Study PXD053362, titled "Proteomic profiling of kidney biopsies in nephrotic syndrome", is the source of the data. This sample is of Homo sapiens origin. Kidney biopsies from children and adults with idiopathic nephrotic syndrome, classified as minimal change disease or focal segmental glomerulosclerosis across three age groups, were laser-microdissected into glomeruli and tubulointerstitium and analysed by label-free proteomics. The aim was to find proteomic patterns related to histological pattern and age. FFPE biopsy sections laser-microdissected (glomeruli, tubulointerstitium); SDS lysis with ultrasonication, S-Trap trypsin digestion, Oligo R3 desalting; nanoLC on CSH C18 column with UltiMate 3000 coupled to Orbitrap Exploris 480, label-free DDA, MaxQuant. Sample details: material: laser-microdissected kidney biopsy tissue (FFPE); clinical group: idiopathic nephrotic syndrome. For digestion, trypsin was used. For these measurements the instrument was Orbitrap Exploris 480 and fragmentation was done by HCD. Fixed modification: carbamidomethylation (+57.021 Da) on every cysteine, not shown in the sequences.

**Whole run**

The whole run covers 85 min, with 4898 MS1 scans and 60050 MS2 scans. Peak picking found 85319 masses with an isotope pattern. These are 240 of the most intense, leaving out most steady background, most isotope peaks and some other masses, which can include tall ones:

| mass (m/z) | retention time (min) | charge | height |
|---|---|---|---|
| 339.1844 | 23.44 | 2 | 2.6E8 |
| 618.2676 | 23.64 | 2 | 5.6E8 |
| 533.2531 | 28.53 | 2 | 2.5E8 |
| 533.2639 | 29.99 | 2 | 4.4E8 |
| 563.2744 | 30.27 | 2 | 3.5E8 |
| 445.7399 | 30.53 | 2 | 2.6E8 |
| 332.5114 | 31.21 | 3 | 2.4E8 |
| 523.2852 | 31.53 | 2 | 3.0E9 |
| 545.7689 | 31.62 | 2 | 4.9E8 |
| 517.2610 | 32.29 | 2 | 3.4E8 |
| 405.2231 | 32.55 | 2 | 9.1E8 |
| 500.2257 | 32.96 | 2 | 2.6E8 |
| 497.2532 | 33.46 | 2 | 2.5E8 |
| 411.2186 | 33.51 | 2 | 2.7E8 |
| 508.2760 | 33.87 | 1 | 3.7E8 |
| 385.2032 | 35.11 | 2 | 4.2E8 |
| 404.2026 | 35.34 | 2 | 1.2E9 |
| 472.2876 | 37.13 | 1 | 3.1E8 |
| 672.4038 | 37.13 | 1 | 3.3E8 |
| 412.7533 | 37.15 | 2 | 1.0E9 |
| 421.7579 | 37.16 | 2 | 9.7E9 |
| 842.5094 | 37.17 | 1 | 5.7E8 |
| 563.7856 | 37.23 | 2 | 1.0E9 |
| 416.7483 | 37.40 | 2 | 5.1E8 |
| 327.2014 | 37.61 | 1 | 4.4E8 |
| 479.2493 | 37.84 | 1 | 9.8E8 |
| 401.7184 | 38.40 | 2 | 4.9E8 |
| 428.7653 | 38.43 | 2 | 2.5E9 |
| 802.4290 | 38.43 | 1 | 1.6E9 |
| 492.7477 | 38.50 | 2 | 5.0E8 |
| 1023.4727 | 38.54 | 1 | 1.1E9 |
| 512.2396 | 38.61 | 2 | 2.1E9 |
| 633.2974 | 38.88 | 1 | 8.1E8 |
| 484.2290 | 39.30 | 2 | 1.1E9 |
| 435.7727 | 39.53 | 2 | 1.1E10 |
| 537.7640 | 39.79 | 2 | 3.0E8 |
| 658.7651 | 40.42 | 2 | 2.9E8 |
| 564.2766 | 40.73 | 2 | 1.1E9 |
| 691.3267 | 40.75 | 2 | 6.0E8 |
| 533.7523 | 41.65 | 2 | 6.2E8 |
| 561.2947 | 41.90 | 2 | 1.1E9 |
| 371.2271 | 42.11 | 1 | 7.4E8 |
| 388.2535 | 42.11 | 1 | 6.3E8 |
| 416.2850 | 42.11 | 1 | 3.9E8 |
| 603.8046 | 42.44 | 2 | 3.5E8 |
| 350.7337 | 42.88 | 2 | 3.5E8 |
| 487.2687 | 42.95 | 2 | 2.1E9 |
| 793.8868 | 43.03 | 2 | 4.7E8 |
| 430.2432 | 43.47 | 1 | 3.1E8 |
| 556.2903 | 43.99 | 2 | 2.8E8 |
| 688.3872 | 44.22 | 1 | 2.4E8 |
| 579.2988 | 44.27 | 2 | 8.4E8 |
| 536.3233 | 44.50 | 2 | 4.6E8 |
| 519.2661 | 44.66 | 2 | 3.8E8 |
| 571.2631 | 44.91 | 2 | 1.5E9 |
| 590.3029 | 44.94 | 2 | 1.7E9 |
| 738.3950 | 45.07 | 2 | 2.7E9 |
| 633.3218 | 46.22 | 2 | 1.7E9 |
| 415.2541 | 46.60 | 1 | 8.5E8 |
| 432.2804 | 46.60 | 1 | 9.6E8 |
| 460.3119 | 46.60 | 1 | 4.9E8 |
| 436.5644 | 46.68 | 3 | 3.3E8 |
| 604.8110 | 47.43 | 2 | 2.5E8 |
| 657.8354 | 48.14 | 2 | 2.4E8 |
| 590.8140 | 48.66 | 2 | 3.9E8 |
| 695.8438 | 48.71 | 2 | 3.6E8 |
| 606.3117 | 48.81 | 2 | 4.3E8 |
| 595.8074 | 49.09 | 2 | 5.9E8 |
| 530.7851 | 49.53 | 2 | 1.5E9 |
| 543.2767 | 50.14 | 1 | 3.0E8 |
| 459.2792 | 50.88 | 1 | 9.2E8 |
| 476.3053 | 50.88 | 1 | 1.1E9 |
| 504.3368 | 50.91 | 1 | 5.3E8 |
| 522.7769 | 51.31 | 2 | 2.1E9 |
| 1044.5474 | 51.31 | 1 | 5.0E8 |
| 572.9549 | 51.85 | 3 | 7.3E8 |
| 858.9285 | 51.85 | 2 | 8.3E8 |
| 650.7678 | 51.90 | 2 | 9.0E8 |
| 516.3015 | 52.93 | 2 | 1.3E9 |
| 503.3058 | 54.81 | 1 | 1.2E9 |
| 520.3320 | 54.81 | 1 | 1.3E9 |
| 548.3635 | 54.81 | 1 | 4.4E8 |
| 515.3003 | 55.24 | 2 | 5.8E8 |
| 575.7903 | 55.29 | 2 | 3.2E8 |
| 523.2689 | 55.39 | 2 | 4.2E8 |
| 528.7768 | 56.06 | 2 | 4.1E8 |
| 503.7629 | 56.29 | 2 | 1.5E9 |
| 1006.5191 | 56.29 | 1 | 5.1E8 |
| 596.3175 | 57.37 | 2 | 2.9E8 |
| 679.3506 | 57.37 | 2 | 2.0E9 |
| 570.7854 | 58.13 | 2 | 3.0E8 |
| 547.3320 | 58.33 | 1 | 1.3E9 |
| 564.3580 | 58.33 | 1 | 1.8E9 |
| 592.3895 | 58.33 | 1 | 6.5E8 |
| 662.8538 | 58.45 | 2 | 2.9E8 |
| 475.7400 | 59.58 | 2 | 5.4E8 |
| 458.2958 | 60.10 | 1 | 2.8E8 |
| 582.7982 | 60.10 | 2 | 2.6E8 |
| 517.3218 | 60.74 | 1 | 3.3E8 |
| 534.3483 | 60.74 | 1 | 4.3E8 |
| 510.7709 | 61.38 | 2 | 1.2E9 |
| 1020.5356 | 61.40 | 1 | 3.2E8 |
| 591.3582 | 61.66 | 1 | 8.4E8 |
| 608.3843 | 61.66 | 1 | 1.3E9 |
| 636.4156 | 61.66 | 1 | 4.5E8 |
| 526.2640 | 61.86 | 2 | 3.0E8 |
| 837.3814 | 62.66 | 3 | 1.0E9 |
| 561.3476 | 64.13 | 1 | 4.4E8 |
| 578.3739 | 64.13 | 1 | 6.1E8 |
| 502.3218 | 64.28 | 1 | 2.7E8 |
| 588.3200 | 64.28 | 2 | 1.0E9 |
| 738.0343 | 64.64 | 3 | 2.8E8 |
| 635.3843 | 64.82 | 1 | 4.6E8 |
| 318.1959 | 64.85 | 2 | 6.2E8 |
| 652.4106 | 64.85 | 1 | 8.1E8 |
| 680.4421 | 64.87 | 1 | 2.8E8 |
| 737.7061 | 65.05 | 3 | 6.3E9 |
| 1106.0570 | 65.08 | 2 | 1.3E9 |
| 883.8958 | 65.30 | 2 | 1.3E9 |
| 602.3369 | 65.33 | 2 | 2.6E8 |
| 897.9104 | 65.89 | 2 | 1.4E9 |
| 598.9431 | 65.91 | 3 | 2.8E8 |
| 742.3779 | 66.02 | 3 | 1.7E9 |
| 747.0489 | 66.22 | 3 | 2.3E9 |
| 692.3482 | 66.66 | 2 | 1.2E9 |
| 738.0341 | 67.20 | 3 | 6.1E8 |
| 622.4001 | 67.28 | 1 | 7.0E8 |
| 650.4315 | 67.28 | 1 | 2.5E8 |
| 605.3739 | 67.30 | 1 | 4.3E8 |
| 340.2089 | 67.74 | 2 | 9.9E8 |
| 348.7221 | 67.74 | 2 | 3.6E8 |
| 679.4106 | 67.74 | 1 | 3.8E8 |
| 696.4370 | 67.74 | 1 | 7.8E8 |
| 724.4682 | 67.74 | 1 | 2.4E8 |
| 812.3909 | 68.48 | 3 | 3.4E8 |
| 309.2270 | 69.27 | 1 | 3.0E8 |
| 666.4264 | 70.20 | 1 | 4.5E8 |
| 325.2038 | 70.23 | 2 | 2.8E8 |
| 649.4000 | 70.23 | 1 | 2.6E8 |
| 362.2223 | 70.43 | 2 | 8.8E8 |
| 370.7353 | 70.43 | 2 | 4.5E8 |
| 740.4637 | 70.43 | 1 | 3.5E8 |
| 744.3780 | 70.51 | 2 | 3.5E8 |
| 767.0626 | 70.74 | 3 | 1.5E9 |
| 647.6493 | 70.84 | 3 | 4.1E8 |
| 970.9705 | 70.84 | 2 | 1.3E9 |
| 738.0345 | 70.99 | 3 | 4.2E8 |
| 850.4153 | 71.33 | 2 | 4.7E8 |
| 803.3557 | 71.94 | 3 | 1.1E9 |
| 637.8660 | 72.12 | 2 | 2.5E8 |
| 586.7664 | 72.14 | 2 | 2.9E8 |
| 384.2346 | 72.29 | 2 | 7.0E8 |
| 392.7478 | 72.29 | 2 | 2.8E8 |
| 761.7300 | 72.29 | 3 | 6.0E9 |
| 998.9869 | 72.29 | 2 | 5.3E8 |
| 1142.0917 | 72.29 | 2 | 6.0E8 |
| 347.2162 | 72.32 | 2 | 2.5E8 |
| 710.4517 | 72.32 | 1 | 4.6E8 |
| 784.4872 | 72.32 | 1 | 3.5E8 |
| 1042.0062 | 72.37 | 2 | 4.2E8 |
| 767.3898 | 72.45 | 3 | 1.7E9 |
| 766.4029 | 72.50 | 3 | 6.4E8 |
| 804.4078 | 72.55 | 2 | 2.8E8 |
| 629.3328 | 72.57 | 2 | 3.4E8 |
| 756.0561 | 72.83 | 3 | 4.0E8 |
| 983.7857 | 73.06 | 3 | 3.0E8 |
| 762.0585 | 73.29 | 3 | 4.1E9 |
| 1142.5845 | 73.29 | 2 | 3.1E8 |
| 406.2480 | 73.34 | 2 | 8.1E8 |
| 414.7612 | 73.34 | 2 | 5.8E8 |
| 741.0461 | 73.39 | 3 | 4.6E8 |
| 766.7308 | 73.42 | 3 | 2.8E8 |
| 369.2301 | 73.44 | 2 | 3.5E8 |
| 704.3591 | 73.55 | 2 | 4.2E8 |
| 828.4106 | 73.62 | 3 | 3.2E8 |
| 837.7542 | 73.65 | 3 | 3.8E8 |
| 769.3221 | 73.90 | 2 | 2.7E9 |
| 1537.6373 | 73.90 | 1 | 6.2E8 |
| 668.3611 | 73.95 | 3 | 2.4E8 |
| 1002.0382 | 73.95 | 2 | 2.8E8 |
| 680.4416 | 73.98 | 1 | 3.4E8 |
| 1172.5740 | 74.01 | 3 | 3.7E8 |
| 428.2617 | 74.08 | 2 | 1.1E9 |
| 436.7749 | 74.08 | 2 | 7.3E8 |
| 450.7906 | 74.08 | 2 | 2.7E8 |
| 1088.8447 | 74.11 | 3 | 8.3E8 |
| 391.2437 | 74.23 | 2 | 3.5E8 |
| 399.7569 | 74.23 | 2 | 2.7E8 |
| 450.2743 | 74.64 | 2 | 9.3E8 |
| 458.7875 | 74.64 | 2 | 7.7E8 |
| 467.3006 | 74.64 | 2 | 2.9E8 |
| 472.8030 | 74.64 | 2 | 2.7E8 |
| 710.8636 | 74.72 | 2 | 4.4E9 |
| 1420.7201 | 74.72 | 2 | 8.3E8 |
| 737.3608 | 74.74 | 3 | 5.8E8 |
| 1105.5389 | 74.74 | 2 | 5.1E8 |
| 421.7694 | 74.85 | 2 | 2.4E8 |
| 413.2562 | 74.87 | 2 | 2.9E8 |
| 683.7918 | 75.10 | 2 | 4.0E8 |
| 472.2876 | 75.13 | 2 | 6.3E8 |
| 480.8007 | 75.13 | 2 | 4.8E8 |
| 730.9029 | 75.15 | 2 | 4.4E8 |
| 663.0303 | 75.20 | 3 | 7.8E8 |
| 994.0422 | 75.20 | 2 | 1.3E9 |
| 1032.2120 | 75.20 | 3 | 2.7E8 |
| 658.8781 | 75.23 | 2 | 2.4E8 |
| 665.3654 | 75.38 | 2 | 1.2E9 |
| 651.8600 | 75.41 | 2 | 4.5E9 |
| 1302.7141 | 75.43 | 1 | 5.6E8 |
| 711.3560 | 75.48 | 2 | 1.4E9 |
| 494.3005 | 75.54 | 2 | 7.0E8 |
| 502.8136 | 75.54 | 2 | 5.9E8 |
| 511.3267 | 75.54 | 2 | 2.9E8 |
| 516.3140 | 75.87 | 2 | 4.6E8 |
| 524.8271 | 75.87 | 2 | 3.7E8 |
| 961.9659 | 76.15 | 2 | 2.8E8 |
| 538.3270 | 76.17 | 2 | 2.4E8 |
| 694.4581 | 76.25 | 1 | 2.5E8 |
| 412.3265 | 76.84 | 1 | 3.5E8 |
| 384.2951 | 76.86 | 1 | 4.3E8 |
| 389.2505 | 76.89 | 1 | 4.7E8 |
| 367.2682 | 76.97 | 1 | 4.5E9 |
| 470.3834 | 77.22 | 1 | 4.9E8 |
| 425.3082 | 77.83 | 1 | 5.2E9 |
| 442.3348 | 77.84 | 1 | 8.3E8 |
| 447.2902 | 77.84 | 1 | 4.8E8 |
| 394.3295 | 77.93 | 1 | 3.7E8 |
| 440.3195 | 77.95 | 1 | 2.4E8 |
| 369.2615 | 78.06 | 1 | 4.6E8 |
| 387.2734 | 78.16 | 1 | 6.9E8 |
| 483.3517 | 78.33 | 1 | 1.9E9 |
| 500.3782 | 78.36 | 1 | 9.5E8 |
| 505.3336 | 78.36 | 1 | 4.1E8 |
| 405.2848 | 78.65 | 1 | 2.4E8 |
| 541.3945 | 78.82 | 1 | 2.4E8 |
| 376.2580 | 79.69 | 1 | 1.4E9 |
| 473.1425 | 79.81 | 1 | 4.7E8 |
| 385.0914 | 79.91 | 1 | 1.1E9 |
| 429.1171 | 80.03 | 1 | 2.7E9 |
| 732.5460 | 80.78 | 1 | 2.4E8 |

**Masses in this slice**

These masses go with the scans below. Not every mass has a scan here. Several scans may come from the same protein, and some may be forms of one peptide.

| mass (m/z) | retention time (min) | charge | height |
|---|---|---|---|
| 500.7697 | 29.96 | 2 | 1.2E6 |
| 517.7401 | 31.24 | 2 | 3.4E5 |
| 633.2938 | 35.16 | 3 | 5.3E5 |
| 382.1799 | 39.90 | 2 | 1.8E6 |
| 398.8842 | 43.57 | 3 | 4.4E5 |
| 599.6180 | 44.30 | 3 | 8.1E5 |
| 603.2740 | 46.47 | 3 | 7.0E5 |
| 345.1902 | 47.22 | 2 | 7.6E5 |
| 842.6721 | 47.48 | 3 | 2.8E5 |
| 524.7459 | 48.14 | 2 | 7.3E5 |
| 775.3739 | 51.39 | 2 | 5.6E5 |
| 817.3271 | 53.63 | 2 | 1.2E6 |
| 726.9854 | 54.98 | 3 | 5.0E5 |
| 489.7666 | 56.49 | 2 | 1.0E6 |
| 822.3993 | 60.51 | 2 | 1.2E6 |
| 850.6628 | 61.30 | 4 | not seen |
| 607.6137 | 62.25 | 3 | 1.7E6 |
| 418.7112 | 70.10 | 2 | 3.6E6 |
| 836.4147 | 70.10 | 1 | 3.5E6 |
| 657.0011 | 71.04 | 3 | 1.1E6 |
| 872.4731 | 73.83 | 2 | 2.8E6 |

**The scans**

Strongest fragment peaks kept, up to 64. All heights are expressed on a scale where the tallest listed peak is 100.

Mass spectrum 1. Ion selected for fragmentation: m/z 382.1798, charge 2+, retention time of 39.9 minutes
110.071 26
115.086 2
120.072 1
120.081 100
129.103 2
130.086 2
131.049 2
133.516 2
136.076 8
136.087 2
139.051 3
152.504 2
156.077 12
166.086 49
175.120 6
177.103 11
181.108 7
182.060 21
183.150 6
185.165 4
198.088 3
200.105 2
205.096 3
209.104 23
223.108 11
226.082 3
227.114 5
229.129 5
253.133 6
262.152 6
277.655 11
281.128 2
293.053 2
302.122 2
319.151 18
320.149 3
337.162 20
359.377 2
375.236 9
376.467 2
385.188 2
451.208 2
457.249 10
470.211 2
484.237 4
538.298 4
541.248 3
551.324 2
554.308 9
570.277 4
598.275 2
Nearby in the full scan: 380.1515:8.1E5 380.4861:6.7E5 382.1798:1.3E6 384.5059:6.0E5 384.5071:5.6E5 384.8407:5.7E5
First choice: HAQFGGF
Confidence: 0.90
Ions assigned: 166.09 y1; 223.11 y2; 209.10 b2; 337.16 b3; 541.25 b5; 598.28 b6; 205.10 y2-H2O; 319.15 b3-H2O; 181.11 a2; 570.28 a6; 200.11 int(AQ); 110.07 H immonium; 120.08 F immonium

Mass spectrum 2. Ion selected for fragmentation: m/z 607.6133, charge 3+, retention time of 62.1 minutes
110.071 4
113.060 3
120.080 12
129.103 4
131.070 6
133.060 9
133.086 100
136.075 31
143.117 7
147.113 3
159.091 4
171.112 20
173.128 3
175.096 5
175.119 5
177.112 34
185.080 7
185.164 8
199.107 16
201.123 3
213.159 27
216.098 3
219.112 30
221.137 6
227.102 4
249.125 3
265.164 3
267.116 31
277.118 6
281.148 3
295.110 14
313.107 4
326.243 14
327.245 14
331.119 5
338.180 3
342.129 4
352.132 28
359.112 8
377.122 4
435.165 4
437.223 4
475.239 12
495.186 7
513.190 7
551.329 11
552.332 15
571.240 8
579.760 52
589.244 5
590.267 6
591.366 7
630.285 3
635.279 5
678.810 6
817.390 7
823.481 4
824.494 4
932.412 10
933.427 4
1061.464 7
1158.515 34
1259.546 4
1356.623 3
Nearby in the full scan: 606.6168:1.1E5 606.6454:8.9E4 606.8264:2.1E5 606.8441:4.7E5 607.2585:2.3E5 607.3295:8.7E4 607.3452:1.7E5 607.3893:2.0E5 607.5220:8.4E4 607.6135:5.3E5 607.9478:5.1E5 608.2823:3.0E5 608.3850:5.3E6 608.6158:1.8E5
First choice: YMGLPTPEDNLDHYR
Confidence: 0.99
Ions assigned: 175.12 y1; 338.18 y2; 475.24 y3; 590.27 y4; 817.39 y6; 932.41 y7; 1061.46 y8; 1158.52 y9; 579.76 y9++; 1259.55 y10; 630.29 y10++; 1356.62 y11; 678.81 y11++; 295.11 b2; 352.13 b3; 571.24 y9-NH3++; 267.12 a2; 342.13 int(PED); 110.07 H immonium; 136.08 Y immonium

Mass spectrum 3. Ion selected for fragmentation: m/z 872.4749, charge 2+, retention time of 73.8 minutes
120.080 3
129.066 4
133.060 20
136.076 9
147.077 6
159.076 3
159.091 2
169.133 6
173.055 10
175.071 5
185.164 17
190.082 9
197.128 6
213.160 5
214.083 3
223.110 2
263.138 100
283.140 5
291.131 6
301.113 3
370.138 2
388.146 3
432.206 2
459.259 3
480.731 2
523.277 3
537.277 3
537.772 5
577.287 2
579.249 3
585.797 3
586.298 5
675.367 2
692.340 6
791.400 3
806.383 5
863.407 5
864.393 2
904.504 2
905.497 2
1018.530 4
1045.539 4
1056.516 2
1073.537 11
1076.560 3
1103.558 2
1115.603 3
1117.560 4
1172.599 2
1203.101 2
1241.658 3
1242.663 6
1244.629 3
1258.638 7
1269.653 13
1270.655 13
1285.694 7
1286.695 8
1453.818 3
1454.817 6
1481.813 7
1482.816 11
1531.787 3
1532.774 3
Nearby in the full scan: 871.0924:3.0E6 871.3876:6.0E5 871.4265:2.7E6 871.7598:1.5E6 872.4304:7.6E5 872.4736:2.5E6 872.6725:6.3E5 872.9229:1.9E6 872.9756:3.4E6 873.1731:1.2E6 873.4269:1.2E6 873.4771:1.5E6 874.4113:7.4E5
First choice: VIPSQEHLNGPLPVPF
Confidence: 0.75
Ions assigned: 263.14 y2; 459.26 y4; 1531.79 y14; 213.16 b2; 791.40 b7; 904.50 b8; 1018.53 b9; 1172.60 b11; 1285.69 b12; 1481.81 b14; 185.16 a2; 1453.82 a14; 579.25 int(PSQEH); 692.34 int(PSQEHL); 120.08 F immonium; 1286.70 b12 M+1; 1454.82 a14 M+1; 1482.82 b14 M+1

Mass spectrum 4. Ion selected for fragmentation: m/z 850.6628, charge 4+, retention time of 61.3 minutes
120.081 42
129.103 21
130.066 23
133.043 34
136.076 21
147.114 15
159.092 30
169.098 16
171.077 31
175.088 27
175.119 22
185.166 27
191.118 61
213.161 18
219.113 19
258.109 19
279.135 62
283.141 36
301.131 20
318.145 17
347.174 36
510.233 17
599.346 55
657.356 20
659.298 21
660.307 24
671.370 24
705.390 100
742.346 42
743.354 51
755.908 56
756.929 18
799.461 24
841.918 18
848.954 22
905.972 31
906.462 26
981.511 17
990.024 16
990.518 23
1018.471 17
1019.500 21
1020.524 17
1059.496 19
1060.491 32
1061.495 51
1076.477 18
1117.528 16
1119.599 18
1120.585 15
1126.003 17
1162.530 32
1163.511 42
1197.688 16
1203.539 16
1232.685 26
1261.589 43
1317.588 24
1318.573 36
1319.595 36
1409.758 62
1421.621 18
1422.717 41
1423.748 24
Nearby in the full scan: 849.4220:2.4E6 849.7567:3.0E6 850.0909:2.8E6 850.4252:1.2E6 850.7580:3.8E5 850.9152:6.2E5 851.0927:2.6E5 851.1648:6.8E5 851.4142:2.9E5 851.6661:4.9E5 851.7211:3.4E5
First choice: AFQYVETHGEVCPANWTPDSPTIK[Methyl]PSPAASK
Confidence: 0.35
Ions assigned: 147.11 y1; 657.36 y7; 799.46 y8; 1197.69 y12; 599.35 y12++; 1409.76 y14; 705.39 y14++; 755.91 y15++; 848.95 y16++; 905.97 y17++; 990.02 y19++; 219.11 b2; 347.17 b3; 510.23 b4; 1162.53 b10; 1261.59 b11; 1421.62 b12; 129.10 y1-H2O; 981.51 y19-NH3++; 191.12 a2; 169.10 int(PA); 283.14 int(PAN); 301.13 int(NW); 120.08 F immonium; 133.04 C(cam) immonium; 136.08 Y immonium; 159.09 W immonium; 990.52 y19++ M+1

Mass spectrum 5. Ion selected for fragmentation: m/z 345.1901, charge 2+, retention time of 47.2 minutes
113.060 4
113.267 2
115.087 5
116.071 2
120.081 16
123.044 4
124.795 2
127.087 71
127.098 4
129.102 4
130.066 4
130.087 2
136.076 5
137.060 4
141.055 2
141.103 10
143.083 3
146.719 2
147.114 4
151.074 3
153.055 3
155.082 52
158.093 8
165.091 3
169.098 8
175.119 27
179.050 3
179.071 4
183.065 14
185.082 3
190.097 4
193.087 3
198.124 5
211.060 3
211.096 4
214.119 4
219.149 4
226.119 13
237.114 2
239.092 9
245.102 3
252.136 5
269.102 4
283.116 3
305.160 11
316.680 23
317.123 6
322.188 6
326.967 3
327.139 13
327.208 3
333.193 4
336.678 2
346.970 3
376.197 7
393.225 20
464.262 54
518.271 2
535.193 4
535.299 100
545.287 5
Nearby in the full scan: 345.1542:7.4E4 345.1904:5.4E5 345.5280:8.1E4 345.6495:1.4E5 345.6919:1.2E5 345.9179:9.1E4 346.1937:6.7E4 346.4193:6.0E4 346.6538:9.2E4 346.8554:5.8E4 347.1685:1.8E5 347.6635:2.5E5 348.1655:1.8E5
First choice: GPAAAFR
Confidence: 0.99
Ions assigned: 175.12 y1; 322.19 y2; 393.23 y3; 464.26 y4; 535.30 y5; 316.68 y6++; 155.08 b2; 226.12 b3; 158.09 y1-NH3; 305.16 y2-NH3; 376.20 y3-NH3; 518.27 y5-NH3; 127.09 a2; 198.12 a3; 336.68 parent-NH3++; 115.09 int(AA-CO); 141.10 int(PA-CO); 143.08 int(AA); 169.10 int(PA); 214.12 int(AAA); 120.08 F immonium

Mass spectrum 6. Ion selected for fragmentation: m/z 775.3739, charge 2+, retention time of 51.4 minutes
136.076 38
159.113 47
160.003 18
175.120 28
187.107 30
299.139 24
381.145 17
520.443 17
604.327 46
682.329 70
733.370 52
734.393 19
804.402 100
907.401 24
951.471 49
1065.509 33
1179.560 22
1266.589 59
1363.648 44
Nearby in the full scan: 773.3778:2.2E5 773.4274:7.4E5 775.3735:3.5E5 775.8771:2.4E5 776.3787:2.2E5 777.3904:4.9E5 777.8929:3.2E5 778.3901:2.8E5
First choice: SVPSNNFAEGCVLR
Confidence: 0.99
Ions assigned: 175.12 y1; 604.33 y5; 733.37 y6; 804.40 y7; 951.47 y8; 1065.51 y9; 1179.56 y10; 1266.59 y11; 1363.65 y12; 682.33 y12++; 187.11 b2; 159.11 a2

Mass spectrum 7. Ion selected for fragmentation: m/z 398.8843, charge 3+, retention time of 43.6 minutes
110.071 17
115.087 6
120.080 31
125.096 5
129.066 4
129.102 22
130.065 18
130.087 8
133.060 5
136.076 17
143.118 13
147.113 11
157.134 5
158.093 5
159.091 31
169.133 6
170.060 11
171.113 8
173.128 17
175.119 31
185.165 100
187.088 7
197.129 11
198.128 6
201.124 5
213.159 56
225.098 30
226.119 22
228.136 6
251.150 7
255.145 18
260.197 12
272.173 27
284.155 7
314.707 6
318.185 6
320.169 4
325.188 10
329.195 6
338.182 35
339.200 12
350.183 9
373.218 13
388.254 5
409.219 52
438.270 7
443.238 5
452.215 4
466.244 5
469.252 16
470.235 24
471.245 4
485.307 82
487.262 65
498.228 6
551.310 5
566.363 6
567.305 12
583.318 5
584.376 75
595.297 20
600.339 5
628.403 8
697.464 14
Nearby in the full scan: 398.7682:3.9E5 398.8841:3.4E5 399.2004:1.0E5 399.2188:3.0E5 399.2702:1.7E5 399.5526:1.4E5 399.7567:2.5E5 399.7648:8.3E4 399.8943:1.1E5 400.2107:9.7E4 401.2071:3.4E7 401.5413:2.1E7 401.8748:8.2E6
First choice: SHLAWINTPR
Confidence: 0.99
Ions assigned: 175.12 y1; 272.17 y2; 373.22 y3; 487.26 y4; 225.10 b2; 338.18 b3; 409.22 b4; 595.30 b5; 158.09 y1-NH3; 255.15 y2-NH3; 469.25 y4-H2O; 470.24 y4-NH3; 583.32 y5-NH3; 320.17 b3-H2O; 567.31 a5; 110.07 H immonium; 159.09 W immonium

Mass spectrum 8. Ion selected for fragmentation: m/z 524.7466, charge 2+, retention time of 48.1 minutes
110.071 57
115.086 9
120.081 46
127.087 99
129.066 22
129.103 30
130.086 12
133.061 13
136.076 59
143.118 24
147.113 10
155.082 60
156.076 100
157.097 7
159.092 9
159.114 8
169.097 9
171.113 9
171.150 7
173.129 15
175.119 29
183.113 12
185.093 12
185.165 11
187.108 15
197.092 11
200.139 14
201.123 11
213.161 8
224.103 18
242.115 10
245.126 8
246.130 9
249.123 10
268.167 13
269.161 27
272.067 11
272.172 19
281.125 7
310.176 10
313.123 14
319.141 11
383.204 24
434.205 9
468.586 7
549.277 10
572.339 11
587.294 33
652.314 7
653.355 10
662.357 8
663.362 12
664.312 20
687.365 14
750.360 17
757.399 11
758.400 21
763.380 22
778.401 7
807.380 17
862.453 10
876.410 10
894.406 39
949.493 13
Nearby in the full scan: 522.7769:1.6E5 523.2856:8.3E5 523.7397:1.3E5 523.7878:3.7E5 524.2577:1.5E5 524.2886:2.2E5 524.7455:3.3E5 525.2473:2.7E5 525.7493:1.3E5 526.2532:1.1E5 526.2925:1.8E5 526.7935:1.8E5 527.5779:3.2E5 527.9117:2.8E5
First choice: GPSGYGFNLH
Confidence: 0.99
Ions assigned: 156.08 y1; 269.16 y2; 383.20 y3; 587.29 y5; 750.36 y6; 807.38 y7; 894.41 y8; 155.08 b2; 242.12 b3; 224.10 b3-H2O; 281.13 b4-H2O; 127.09 a2; 157.10 int(PS-CO); 185.09 int(PS); 319.14 int(GFN); 110.07 H immonium; 120.08 F immonium; 136.08 Y immonium

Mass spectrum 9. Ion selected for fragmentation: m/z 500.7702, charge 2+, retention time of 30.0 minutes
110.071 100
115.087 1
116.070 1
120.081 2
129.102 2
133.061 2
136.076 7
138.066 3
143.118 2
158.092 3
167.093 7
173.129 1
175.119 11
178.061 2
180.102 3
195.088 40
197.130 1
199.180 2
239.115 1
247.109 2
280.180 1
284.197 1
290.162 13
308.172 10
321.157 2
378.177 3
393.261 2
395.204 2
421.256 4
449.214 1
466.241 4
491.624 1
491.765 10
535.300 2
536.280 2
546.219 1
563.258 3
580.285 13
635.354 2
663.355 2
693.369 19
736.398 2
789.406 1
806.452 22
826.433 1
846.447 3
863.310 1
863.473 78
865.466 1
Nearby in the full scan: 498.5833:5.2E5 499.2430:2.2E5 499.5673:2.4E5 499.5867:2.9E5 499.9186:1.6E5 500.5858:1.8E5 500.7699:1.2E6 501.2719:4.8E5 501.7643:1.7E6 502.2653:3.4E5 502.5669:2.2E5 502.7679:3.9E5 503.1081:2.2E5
First choice: HGLINAGYR
Confidence: 0.99
Ions assigned: 175.12 y1; 395.20 y3; 466.24 y4; 580.29 y5; 693.37 y6; 806.45 y7; 863.47 y8; 195.09 b2; 308.17 b3; 421.26 b4; 535.30 b5; 663.36 b7; 158.09 y1-NH3; 321.16 y2-NH3; 378.18 y3-NH3; 449.21 y4-NH3; 563.26 y5-NH3; 846.45 y8-NH3; 290.16 b3-H2O; 167.09 a2; 280.18 a3; 393.26 a4; 491.77 parent-H2O++; 284.20 int(GLI); 110.07 H immonium; 136.08 Y immonium

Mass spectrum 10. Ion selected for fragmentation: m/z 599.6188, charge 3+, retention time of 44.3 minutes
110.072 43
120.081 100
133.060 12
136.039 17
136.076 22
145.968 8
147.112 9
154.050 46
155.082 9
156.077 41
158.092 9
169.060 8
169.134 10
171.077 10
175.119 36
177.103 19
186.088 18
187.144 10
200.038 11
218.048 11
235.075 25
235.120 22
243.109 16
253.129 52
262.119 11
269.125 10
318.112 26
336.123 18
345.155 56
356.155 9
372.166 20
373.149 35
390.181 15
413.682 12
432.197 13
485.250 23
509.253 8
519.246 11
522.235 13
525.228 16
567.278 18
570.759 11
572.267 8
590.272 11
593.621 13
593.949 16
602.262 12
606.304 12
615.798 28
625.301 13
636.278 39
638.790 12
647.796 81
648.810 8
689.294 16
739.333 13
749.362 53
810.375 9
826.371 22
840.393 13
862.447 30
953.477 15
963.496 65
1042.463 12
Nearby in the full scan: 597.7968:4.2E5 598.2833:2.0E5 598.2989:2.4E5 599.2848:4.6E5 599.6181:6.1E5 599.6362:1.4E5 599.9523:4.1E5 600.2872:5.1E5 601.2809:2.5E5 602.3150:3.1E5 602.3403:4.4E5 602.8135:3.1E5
First choice: QGGFLPGGGSLHSTM[Oxidation]TPH
Confidence: 0.99
Ions assigned: 156.08 y1; 253.13 y2; 602.26 y5; 689.29 y6; 345.16 y6++; 413.68 y7++; 570.76 y11++; 647.80 y13++; 186.09 b2; 243.11 b3; 390.18 b4; 648.81 b14++; 235.12 y2-H2O; 590.27 y12-H2O++; 615.80 y13-CH4SO++; 638.79 y13-H2O++; 169.06 b2-NH3; 372.17 b4-H2O; 373.15 b4-NH3; 485.25 b5-H2O; 840.39 b10-H2O; 953.48 b11-H2O; 158.09 a2; 593.62 parent-H2O+++; 593.95 parent-NH3+++; 155.08 int(PG); 262.12 int(GGF); 269.13 int(PGGG); 318.11 int(STM[Oxidation]-H2O); 336.12 int(STM[Oxidation]); 356.16 int(PGGGS); 110.07 H immonium; 120.08 F immonium

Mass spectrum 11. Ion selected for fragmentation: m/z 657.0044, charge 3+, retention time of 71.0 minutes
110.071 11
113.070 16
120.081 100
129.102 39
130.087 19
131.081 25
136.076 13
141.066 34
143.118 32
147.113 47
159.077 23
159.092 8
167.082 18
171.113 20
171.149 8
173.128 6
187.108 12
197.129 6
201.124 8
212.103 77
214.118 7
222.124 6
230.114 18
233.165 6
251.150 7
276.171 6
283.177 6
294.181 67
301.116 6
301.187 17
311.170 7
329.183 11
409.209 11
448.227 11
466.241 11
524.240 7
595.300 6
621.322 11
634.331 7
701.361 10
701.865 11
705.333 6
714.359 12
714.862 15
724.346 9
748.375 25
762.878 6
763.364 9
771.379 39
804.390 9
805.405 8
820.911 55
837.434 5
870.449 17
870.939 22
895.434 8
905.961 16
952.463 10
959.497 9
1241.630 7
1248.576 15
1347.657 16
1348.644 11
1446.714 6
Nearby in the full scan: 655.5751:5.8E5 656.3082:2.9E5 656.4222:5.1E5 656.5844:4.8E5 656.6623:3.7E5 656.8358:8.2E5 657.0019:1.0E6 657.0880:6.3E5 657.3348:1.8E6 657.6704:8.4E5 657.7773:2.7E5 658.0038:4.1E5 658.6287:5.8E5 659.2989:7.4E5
First choice: GTAVVNGEFK[Methyl]DLSLDDFK
Confidence: 0.85
Ions assigned: 147.11 y1; 294.18 y2; 409.21 y3; 524.24 y4; 724.35 y6; 837.43 y7; 952.46 y8; 1241.63 y10; 621.32 y10++; 714.36 y12++; 771.38 y13++; 820.91 y14++; 870.45 y15++; 905.96 y16++; 159.08 b2; 230.11 b3; 329.18 b4; 129.10 y1-H2O; 130.09 y1-NH3; 276.17 y2-H2O; 141.07 b2-H2O; 212.10 b3-H2O; 311.17 b4-H2O; 714.86 b14-NH3++; 131.08 a2; 301.19 a4; 143.12 int(AV-CO); 171.11 int(AV); 173.13 int(LS-CO); 201.12 int(LS); 214.12 int(VN); 301.12 int(NGE); 120.08 F immonium

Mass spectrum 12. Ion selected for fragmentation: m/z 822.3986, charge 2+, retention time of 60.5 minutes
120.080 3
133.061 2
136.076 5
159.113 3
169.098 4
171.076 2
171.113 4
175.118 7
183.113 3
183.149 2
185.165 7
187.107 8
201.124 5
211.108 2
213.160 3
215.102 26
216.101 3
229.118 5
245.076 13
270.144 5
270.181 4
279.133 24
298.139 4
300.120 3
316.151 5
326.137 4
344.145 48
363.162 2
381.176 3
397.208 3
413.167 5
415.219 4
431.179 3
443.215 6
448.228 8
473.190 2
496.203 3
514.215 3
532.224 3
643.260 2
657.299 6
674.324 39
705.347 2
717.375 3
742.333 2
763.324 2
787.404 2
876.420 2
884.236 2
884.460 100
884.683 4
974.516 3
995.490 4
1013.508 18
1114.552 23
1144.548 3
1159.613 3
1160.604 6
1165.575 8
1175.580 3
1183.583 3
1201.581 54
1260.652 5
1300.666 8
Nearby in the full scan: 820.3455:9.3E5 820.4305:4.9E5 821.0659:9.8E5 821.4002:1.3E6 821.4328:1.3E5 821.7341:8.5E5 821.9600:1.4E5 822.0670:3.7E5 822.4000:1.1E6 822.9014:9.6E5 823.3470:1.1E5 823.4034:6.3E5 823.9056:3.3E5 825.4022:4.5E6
First choice: VDEVSTEPIPESWR
Confidence: 0.99
Ions assigned: 175.12 y1; 448.23 y3; 674.32 y5; 787.40 y6; 884.46 y7; 1013.51 y8; 1114.55 y9; 1201.58 y10; 1300.67 y11; 215.10 b2; 344.15 b3; 443.22 b4; 657.30 y5-NH3; 995.49 y8-H2O; 1183.58 y10-H2O; 326.14 b3-H2O; 742.33 b7-H2O; 187.11 a2; 316.15 a3; 415.22 a4; 201.12 int(EV-CO); 211.11 int(EV-H2O); 229.12 int(EV); 245.08 int(DE); 431.18 int(DEVS)

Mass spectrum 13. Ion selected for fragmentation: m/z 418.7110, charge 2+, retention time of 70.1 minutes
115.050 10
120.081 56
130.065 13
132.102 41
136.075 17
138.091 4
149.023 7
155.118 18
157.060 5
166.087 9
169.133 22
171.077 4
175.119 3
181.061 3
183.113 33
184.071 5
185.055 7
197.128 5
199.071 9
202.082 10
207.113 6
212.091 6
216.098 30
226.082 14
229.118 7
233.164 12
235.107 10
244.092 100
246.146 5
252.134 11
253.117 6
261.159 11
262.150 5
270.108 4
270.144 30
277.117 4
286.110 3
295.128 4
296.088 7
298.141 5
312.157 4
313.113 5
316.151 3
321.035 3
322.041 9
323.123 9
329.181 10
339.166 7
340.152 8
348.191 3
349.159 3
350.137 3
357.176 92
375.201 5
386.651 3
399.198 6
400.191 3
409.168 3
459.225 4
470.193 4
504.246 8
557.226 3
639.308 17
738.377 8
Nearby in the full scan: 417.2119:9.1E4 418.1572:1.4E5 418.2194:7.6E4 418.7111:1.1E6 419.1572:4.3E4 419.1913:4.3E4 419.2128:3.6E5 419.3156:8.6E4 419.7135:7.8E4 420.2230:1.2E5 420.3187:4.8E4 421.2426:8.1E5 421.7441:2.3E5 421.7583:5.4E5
First choice: NELFSNL
Confidence: 0.95
Ions assigned: 132.10 y1; 246.15 y2; 244.09 b2; 357.18 b3; 504.25 b4; 229.12 y2-NH3; 316.15 y3-NH3; 226.08 b2-H2O; 339.17 b3-H2O; 340.15 b3-NH3; 216.10 a2; 329.18 a3; 184.07 int(SN-H2O); 202.08 int(SN); 207.11 int(FS-CO); 233.16 int(LF-CO); 235.11 int(FS); 261.16 int(LF); 348.19 int(LFS); 120.08 F immonium

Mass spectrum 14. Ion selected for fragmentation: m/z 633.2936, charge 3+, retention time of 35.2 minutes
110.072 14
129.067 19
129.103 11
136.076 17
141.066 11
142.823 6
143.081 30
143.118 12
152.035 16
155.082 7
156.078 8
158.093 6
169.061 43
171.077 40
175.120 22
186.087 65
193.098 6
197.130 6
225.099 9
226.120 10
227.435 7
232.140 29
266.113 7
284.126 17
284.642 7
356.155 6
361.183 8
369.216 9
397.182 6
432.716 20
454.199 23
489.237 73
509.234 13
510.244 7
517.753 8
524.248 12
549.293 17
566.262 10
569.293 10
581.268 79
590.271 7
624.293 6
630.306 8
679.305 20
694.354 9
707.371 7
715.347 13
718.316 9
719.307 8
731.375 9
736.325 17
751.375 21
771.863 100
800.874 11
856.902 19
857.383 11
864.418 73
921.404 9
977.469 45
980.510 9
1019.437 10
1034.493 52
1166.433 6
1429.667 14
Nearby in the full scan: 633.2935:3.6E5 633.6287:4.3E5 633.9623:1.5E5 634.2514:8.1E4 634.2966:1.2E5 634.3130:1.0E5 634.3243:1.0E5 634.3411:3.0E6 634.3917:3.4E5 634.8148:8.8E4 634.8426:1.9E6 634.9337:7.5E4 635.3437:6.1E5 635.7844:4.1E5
First choice: GQP[Oxidation]GP[Oxidation]P[Oxidation]GPQGP[Oxidation]P[Oxidation]GIGYEGR
Confidence: 0.70
Ions assigned: 175.12 y1; 232.14 y2; 361.18 y3; 524.25 y4; 581.27 y5; 694.35 y6; 751.38 y7; 864.42 y8; 432.72 y8++; 977.47 y9; 489.24 y9++; 1034.49 y10; 517.75 y10++; 630.31 y12++; 1429.67 y14; 715.35 y14++; 771.86 y15++; 856.90 y17++; 186.09 b2; 356.16 b4; 736.33 b8; 921.40 b10; 509.23 y10-NH3++; 169.06 b2-NH3; 718.32 b8-H2O; 719.31 b8-NH3; 158.09 a2; 143.08 int(P[Oxidation]G-CO); 155.08 int(GP); 171.08 int(P[Oxidation]G); 226.12 int(PQ); 284.13 int(P[Oxidation]GP[Oxidation]); 136.08 Y immonium

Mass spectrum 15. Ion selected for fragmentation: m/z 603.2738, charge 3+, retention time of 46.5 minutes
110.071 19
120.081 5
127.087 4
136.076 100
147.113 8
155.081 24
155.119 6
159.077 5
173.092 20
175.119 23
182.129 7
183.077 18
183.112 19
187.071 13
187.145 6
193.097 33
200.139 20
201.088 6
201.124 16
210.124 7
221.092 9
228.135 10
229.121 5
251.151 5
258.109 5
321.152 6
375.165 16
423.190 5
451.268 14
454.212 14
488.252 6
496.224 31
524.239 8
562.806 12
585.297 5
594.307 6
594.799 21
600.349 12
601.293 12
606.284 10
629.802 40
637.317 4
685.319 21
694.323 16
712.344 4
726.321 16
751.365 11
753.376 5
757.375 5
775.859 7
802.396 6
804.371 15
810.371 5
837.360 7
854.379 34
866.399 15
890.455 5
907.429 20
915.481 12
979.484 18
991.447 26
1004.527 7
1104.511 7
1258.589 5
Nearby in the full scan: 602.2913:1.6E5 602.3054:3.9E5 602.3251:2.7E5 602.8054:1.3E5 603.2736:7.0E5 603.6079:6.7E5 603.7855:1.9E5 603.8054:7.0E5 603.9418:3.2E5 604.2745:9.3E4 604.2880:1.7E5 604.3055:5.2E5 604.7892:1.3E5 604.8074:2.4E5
First choice: EAGYEGPLHQCDIYR
Confidence: 0.99
Ions assigned: 175.12 y1; 451.27 y3; 726.32 y5; 854.38 y6; 991.45 y7; 496.22 y7++; 1104.51 y8; 601.29 y9++; 1258.59 y10; 629.80 y10++; 694.32 y11++; 775.86 y12++; 804.37 y13++; 201.09 b2; 258.11 b3; 321.15 y2-NH3; 837.36 y6-NH3; 685.32 y11-H2O++; 183.08 b2-H2O; 173.09 a2; 127.09 int(GP-CO); 155.08 int(GP); 159.08 int(EG-CO); 187.07 int(EG); 193.10 int(GY-CO); 221.09 int(GY); 251.15 int(LH); 110.07 H immonium; 136.08 Y immonium

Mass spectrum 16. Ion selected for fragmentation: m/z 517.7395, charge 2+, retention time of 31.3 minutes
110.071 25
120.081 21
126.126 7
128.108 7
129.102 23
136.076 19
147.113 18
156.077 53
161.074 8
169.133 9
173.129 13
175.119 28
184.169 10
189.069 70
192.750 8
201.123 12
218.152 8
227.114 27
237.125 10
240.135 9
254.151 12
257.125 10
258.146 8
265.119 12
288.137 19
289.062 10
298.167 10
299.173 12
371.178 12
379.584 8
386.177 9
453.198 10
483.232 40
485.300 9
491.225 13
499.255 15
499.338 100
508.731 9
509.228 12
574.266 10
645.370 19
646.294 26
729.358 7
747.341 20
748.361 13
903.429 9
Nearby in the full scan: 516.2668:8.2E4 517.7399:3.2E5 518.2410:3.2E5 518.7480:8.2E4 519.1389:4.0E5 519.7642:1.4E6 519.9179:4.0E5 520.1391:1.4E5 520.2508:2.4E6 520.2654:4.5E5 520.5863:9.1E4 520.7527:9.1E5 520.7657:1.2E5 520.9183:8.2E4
First choice: MGVTYGAQAH
Confidence: 0.99
Ions assigned: 156.08 y1; 227.11 y2; 483.23 y5; 646.29 y6; 747.34 y7; 903.43 y9; 189.07 b2; 288.14 b3; 371.18 b4-H2O; 161.07 a2; 508.73 parent-H2O++; 509.23 parent-NH3++; 173.13 int(VT-CO); 201.12 int(VT); 237.13 int(TY-CO); 240.14 int(GVT-H2O); 257.13 int(GAQ); 258.15 int(GVT); 265.12 int(TY); 110.07 H immonium; 136.08 Y immonium

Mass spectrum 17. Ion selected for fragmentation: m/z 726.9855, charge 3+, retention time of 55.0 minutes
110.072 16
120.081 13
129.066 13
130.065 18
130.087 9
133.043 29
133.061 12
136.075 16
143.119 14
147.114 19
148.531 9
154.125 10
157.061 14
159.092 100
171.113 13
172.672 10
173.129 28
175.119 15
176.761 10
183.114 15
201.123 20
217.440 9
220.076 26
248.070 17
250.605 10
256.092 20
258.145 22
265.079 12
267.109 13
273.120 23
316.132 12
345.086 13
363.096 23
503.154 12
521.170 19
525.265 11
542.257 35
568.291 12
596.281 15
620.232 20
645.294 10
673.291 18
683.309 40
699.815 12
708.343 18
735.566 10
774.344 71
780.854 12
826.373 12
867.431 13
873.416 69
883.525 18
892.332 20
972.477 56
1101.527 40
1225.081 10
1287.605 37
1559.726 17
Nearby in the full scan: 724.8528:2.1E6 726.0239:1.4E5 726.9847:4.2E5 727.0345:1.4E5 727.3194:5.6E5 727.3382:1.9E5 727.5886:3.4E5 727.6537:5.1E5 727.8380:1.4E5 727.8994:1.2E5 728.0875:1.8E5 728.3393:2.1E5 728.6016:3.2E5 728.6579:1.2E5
First choice: CSDSAVSGQWEVVTMHEEK
Confidence: 0.99
Ions assigned: 147.11 y1; 542.26 y4; 673.29 y5; 774.34 y6; 873.42 y7; 972.48 y8; 1101.53 y9; 1287.61 y10; 708.34 y11++; 1559.73 y13; 248.07 b2; 363.10 b3; 521.17 b5; 620.23 b6; 892.33 b9; 130.09 y1-NH3; 258.15 y2-H2O; 699.82 y11-NH3++; 345.09 b3-H2O; 503.15 b5-H2O; 133.04 a1; 220.08 a2; 143.12 int(AV-CO); 171.11 int(AV); 173.13 int(VT-CO); 183.11 int(VT-H2O); 201.12 int(VT); 267.11 int(HE); 273.12 int(SGQ); 316.13 int(WE); 110.07 H immonium; 159.09 W immonium

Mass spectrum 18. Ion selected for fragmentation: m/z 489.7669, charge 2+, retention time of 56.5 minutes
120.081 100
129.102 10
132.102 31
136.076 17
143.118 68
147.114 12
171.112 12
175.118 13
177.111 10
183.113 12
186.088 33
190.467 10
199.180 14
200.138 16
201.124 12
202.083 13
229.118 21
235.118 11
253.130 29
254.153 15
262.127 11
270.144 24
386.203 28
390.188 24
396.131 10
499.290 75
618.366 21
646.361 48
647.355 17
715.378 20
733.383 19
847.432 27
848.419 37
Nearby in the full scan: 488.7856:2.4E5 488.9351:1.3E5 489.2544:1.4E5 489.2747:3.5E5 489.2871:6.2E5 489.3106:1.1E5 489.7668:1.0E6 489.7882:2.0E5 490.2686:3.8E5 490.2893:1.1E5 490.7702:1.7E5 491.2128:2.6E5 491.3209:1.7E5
Relative to scan 13, this peptide measures about 142.11 Da heavier. Shared peaks include that scan's y1. Moved by the same mass: that scan's b2 to 386.20 (b3 here), b3 to 499.29 (b4 here), b4 to 646.36 (b5 here).
First choice: K[Methyl]NELFSNL
Confidence: 0.75
Other contenders: KNE[Methyl]LFSNL - 0.15
Ions assigned (best match): 132.10 y1; 386.20 b3; 499.29 b4; 646.36 b5; 733.38 b6; 847.43 b7; 229.12 y2-NH3; 715.38 b6-H2O; 618.37 a5; 202.08 int(SN); 120.08 F immonium

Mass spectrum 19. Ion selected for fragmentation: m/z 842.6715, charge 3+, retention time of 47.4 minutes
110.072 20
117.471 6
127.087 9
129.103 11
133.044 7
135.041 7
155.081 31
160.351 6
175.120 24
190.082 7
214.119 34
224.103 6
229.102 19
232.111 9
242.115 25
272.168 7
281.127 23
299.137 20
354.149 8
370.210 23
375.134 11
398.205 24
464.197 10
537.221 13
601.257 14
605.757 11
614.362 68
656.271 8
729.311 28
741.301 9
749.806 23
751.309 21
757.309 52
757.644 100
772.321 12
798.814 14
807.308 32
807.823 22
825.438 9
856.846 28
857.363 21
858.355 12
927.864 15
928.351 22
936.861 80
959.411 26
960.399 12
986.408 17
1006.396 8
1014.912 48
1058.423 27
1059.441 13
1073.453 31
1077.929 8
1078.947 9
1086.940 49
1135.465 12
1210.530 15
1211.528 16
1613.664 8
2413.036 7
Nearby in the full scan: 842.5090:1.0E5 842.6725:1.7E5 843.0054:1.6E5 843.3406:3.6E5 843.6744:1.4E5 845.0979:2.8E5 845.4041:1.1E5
First choice: no peptide assigned

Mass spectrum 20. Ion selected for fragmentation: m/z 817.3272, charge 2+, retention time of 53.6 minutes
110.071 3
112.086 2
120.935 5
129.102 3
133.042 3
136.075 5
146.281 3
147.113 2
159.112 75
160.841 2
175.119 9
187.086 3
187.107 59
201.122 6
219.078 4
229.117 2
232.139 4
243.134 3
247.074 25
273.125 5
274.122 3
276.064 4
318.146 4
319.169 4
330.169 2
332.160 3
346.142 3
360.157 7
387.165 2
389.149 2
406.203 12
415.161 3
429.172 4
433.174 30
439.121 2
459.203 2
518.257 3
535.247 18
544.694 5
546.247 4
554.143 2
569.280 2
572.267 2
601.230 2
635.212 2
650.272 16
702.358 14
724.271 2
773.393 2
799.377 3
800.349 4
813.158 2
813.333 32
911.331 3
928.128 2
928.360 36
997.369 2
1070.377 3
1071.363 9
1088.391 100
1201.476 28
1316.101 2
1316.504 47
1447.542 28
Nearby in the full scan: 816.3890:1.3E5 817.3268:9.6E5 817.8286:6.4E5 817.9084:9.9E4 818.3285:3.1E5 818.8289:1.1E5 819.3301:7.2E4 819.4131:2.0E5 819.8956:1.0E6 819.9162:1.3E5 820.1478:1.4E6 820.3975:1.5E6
First choice: SVMDICDYDESSGR
Confidence: 0.99
Ions assigned: 175.12 y1; 232.14 y2; 319.17 y3; 406.20 y4; 535.25 y5; 650.27 y6; 813.33 y7; 928.36 y8; 1088.39 y9; 544.69 y9++; 1201.48 y10; 1316.50 y11; 1447.54 y12; 724.27 y12++; 187.11 b2; 318.15 b3; 433.17 b4; 911.33 y8-NH3; 1070.38 y9-H2O; 1071.36 y9-NH3; 415.16 b4-H2O; 159.11 a2; 201.12 int(DI-CO); 219.08 int(MD-CO); 229.12 int(DI); 247.07 int(MD); 274.12 int(IC); 276.06 int(CD); 346.14 int(VMD); 360.16 int(MDI); 389.15 int(DIC); 112.09 R-NH3 immonium; 133.04 C(cam) immonium; 136.08 Y immonium

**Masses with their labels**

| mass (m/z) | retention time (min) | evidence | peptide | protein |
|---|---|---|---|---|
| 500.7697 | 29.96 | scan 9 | HGLINAGYR | SARDH |
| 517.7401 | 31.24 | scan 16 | MGVTYGAQAH | SARDH |
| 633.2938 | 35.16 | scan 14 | GQP[Oxidation]GP[Oxidation]P[Oxidation]GPQGP[Oxidation]P[Oxidation]GIGYEGR (uncertain) | COL18A1, if the peptide is right |
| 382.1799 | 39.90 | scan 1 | HAQFGGF | MIOX |
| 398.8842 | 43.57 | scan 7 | SHLAWINTPR | PRDX3 |
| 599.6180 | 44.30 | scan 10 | QGGFLPGGGSLHSTM[Oxidation]TPH | HGD |
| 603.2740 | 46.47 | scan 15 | EAGYEGPLHQCDIYR | ACE |
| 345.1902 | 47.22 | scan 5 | GPAAAFR | TMEM256 |
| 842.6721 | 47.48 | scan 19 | no label | - |
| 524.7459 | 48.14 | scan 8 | GPSGYGFNLH | NHERF1 |
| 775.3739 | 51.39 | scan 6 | SVPSNNFAEGCVLR | LAMA5 |
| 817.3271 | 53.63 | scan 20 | SVMDICDYDESSGR | DPP4 |
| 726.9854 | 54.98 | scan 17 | CSDSAVSGQWEVVTMHEEK | FMO1 |
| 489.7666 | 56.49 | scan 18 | K[Methyl]NELFSNL (site uncertain) | NHERF1 |
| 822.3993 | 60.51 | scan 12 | VDEVSTEPIPESWR | SLC27A2 |
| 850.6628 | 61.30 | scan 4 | AFQYVETHGEVCPANWTPDSPTIK[Methyl]PSPAASK (only a guess) | PRDX3, if the peptide is right |
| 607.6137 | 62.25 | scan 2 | YMGLPTPEDNLDHYR | DPP4 |
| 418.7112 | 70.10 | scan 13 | NELFSNL | NHERF1 |
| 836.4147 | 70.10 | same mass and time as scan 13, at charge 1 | NELFSNL | NHERF1 |
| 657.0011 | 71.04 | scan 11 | GTAVVNGEFK[Methyl]DLSLDDFK | PRDX3 |
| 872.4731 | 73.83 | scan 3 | VIPSQEHLNGPLPVPF (uncertain) | NHERF1, if the peptide is right |

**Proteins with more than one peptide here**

- Scans 2 and 20: 2 peptides of Dipeptidyl peptidase 4 (DPP4, P27487). These scans cover residues 323-336 and 670-684 of its 766 residues.
- Scans 7 and 11: 2 peptides of Thioredoxin-dependent peroxide reductase, mitochondrial (PRDX3, P30048). These scans cover residues 74-91 and 139-148 of its 256 residues. Scan 4 may belong here too.
- Scans 8, 13 and 18: 3 peptides of Na(+)/H(+) exchange regulatory cofactor NHE-RF1 (NHERF1, O14745). These scans cover residues 160-169 and 351-358 of its 358 residues. Scan 3 may belong here too.
- Scans 9 and 16: 2 peptides of Sarcosine dehydrogenase, mitochondrial (SARDH, Q9UL12). These scans cover residues 758-766 and 893-902 of its 918 residues.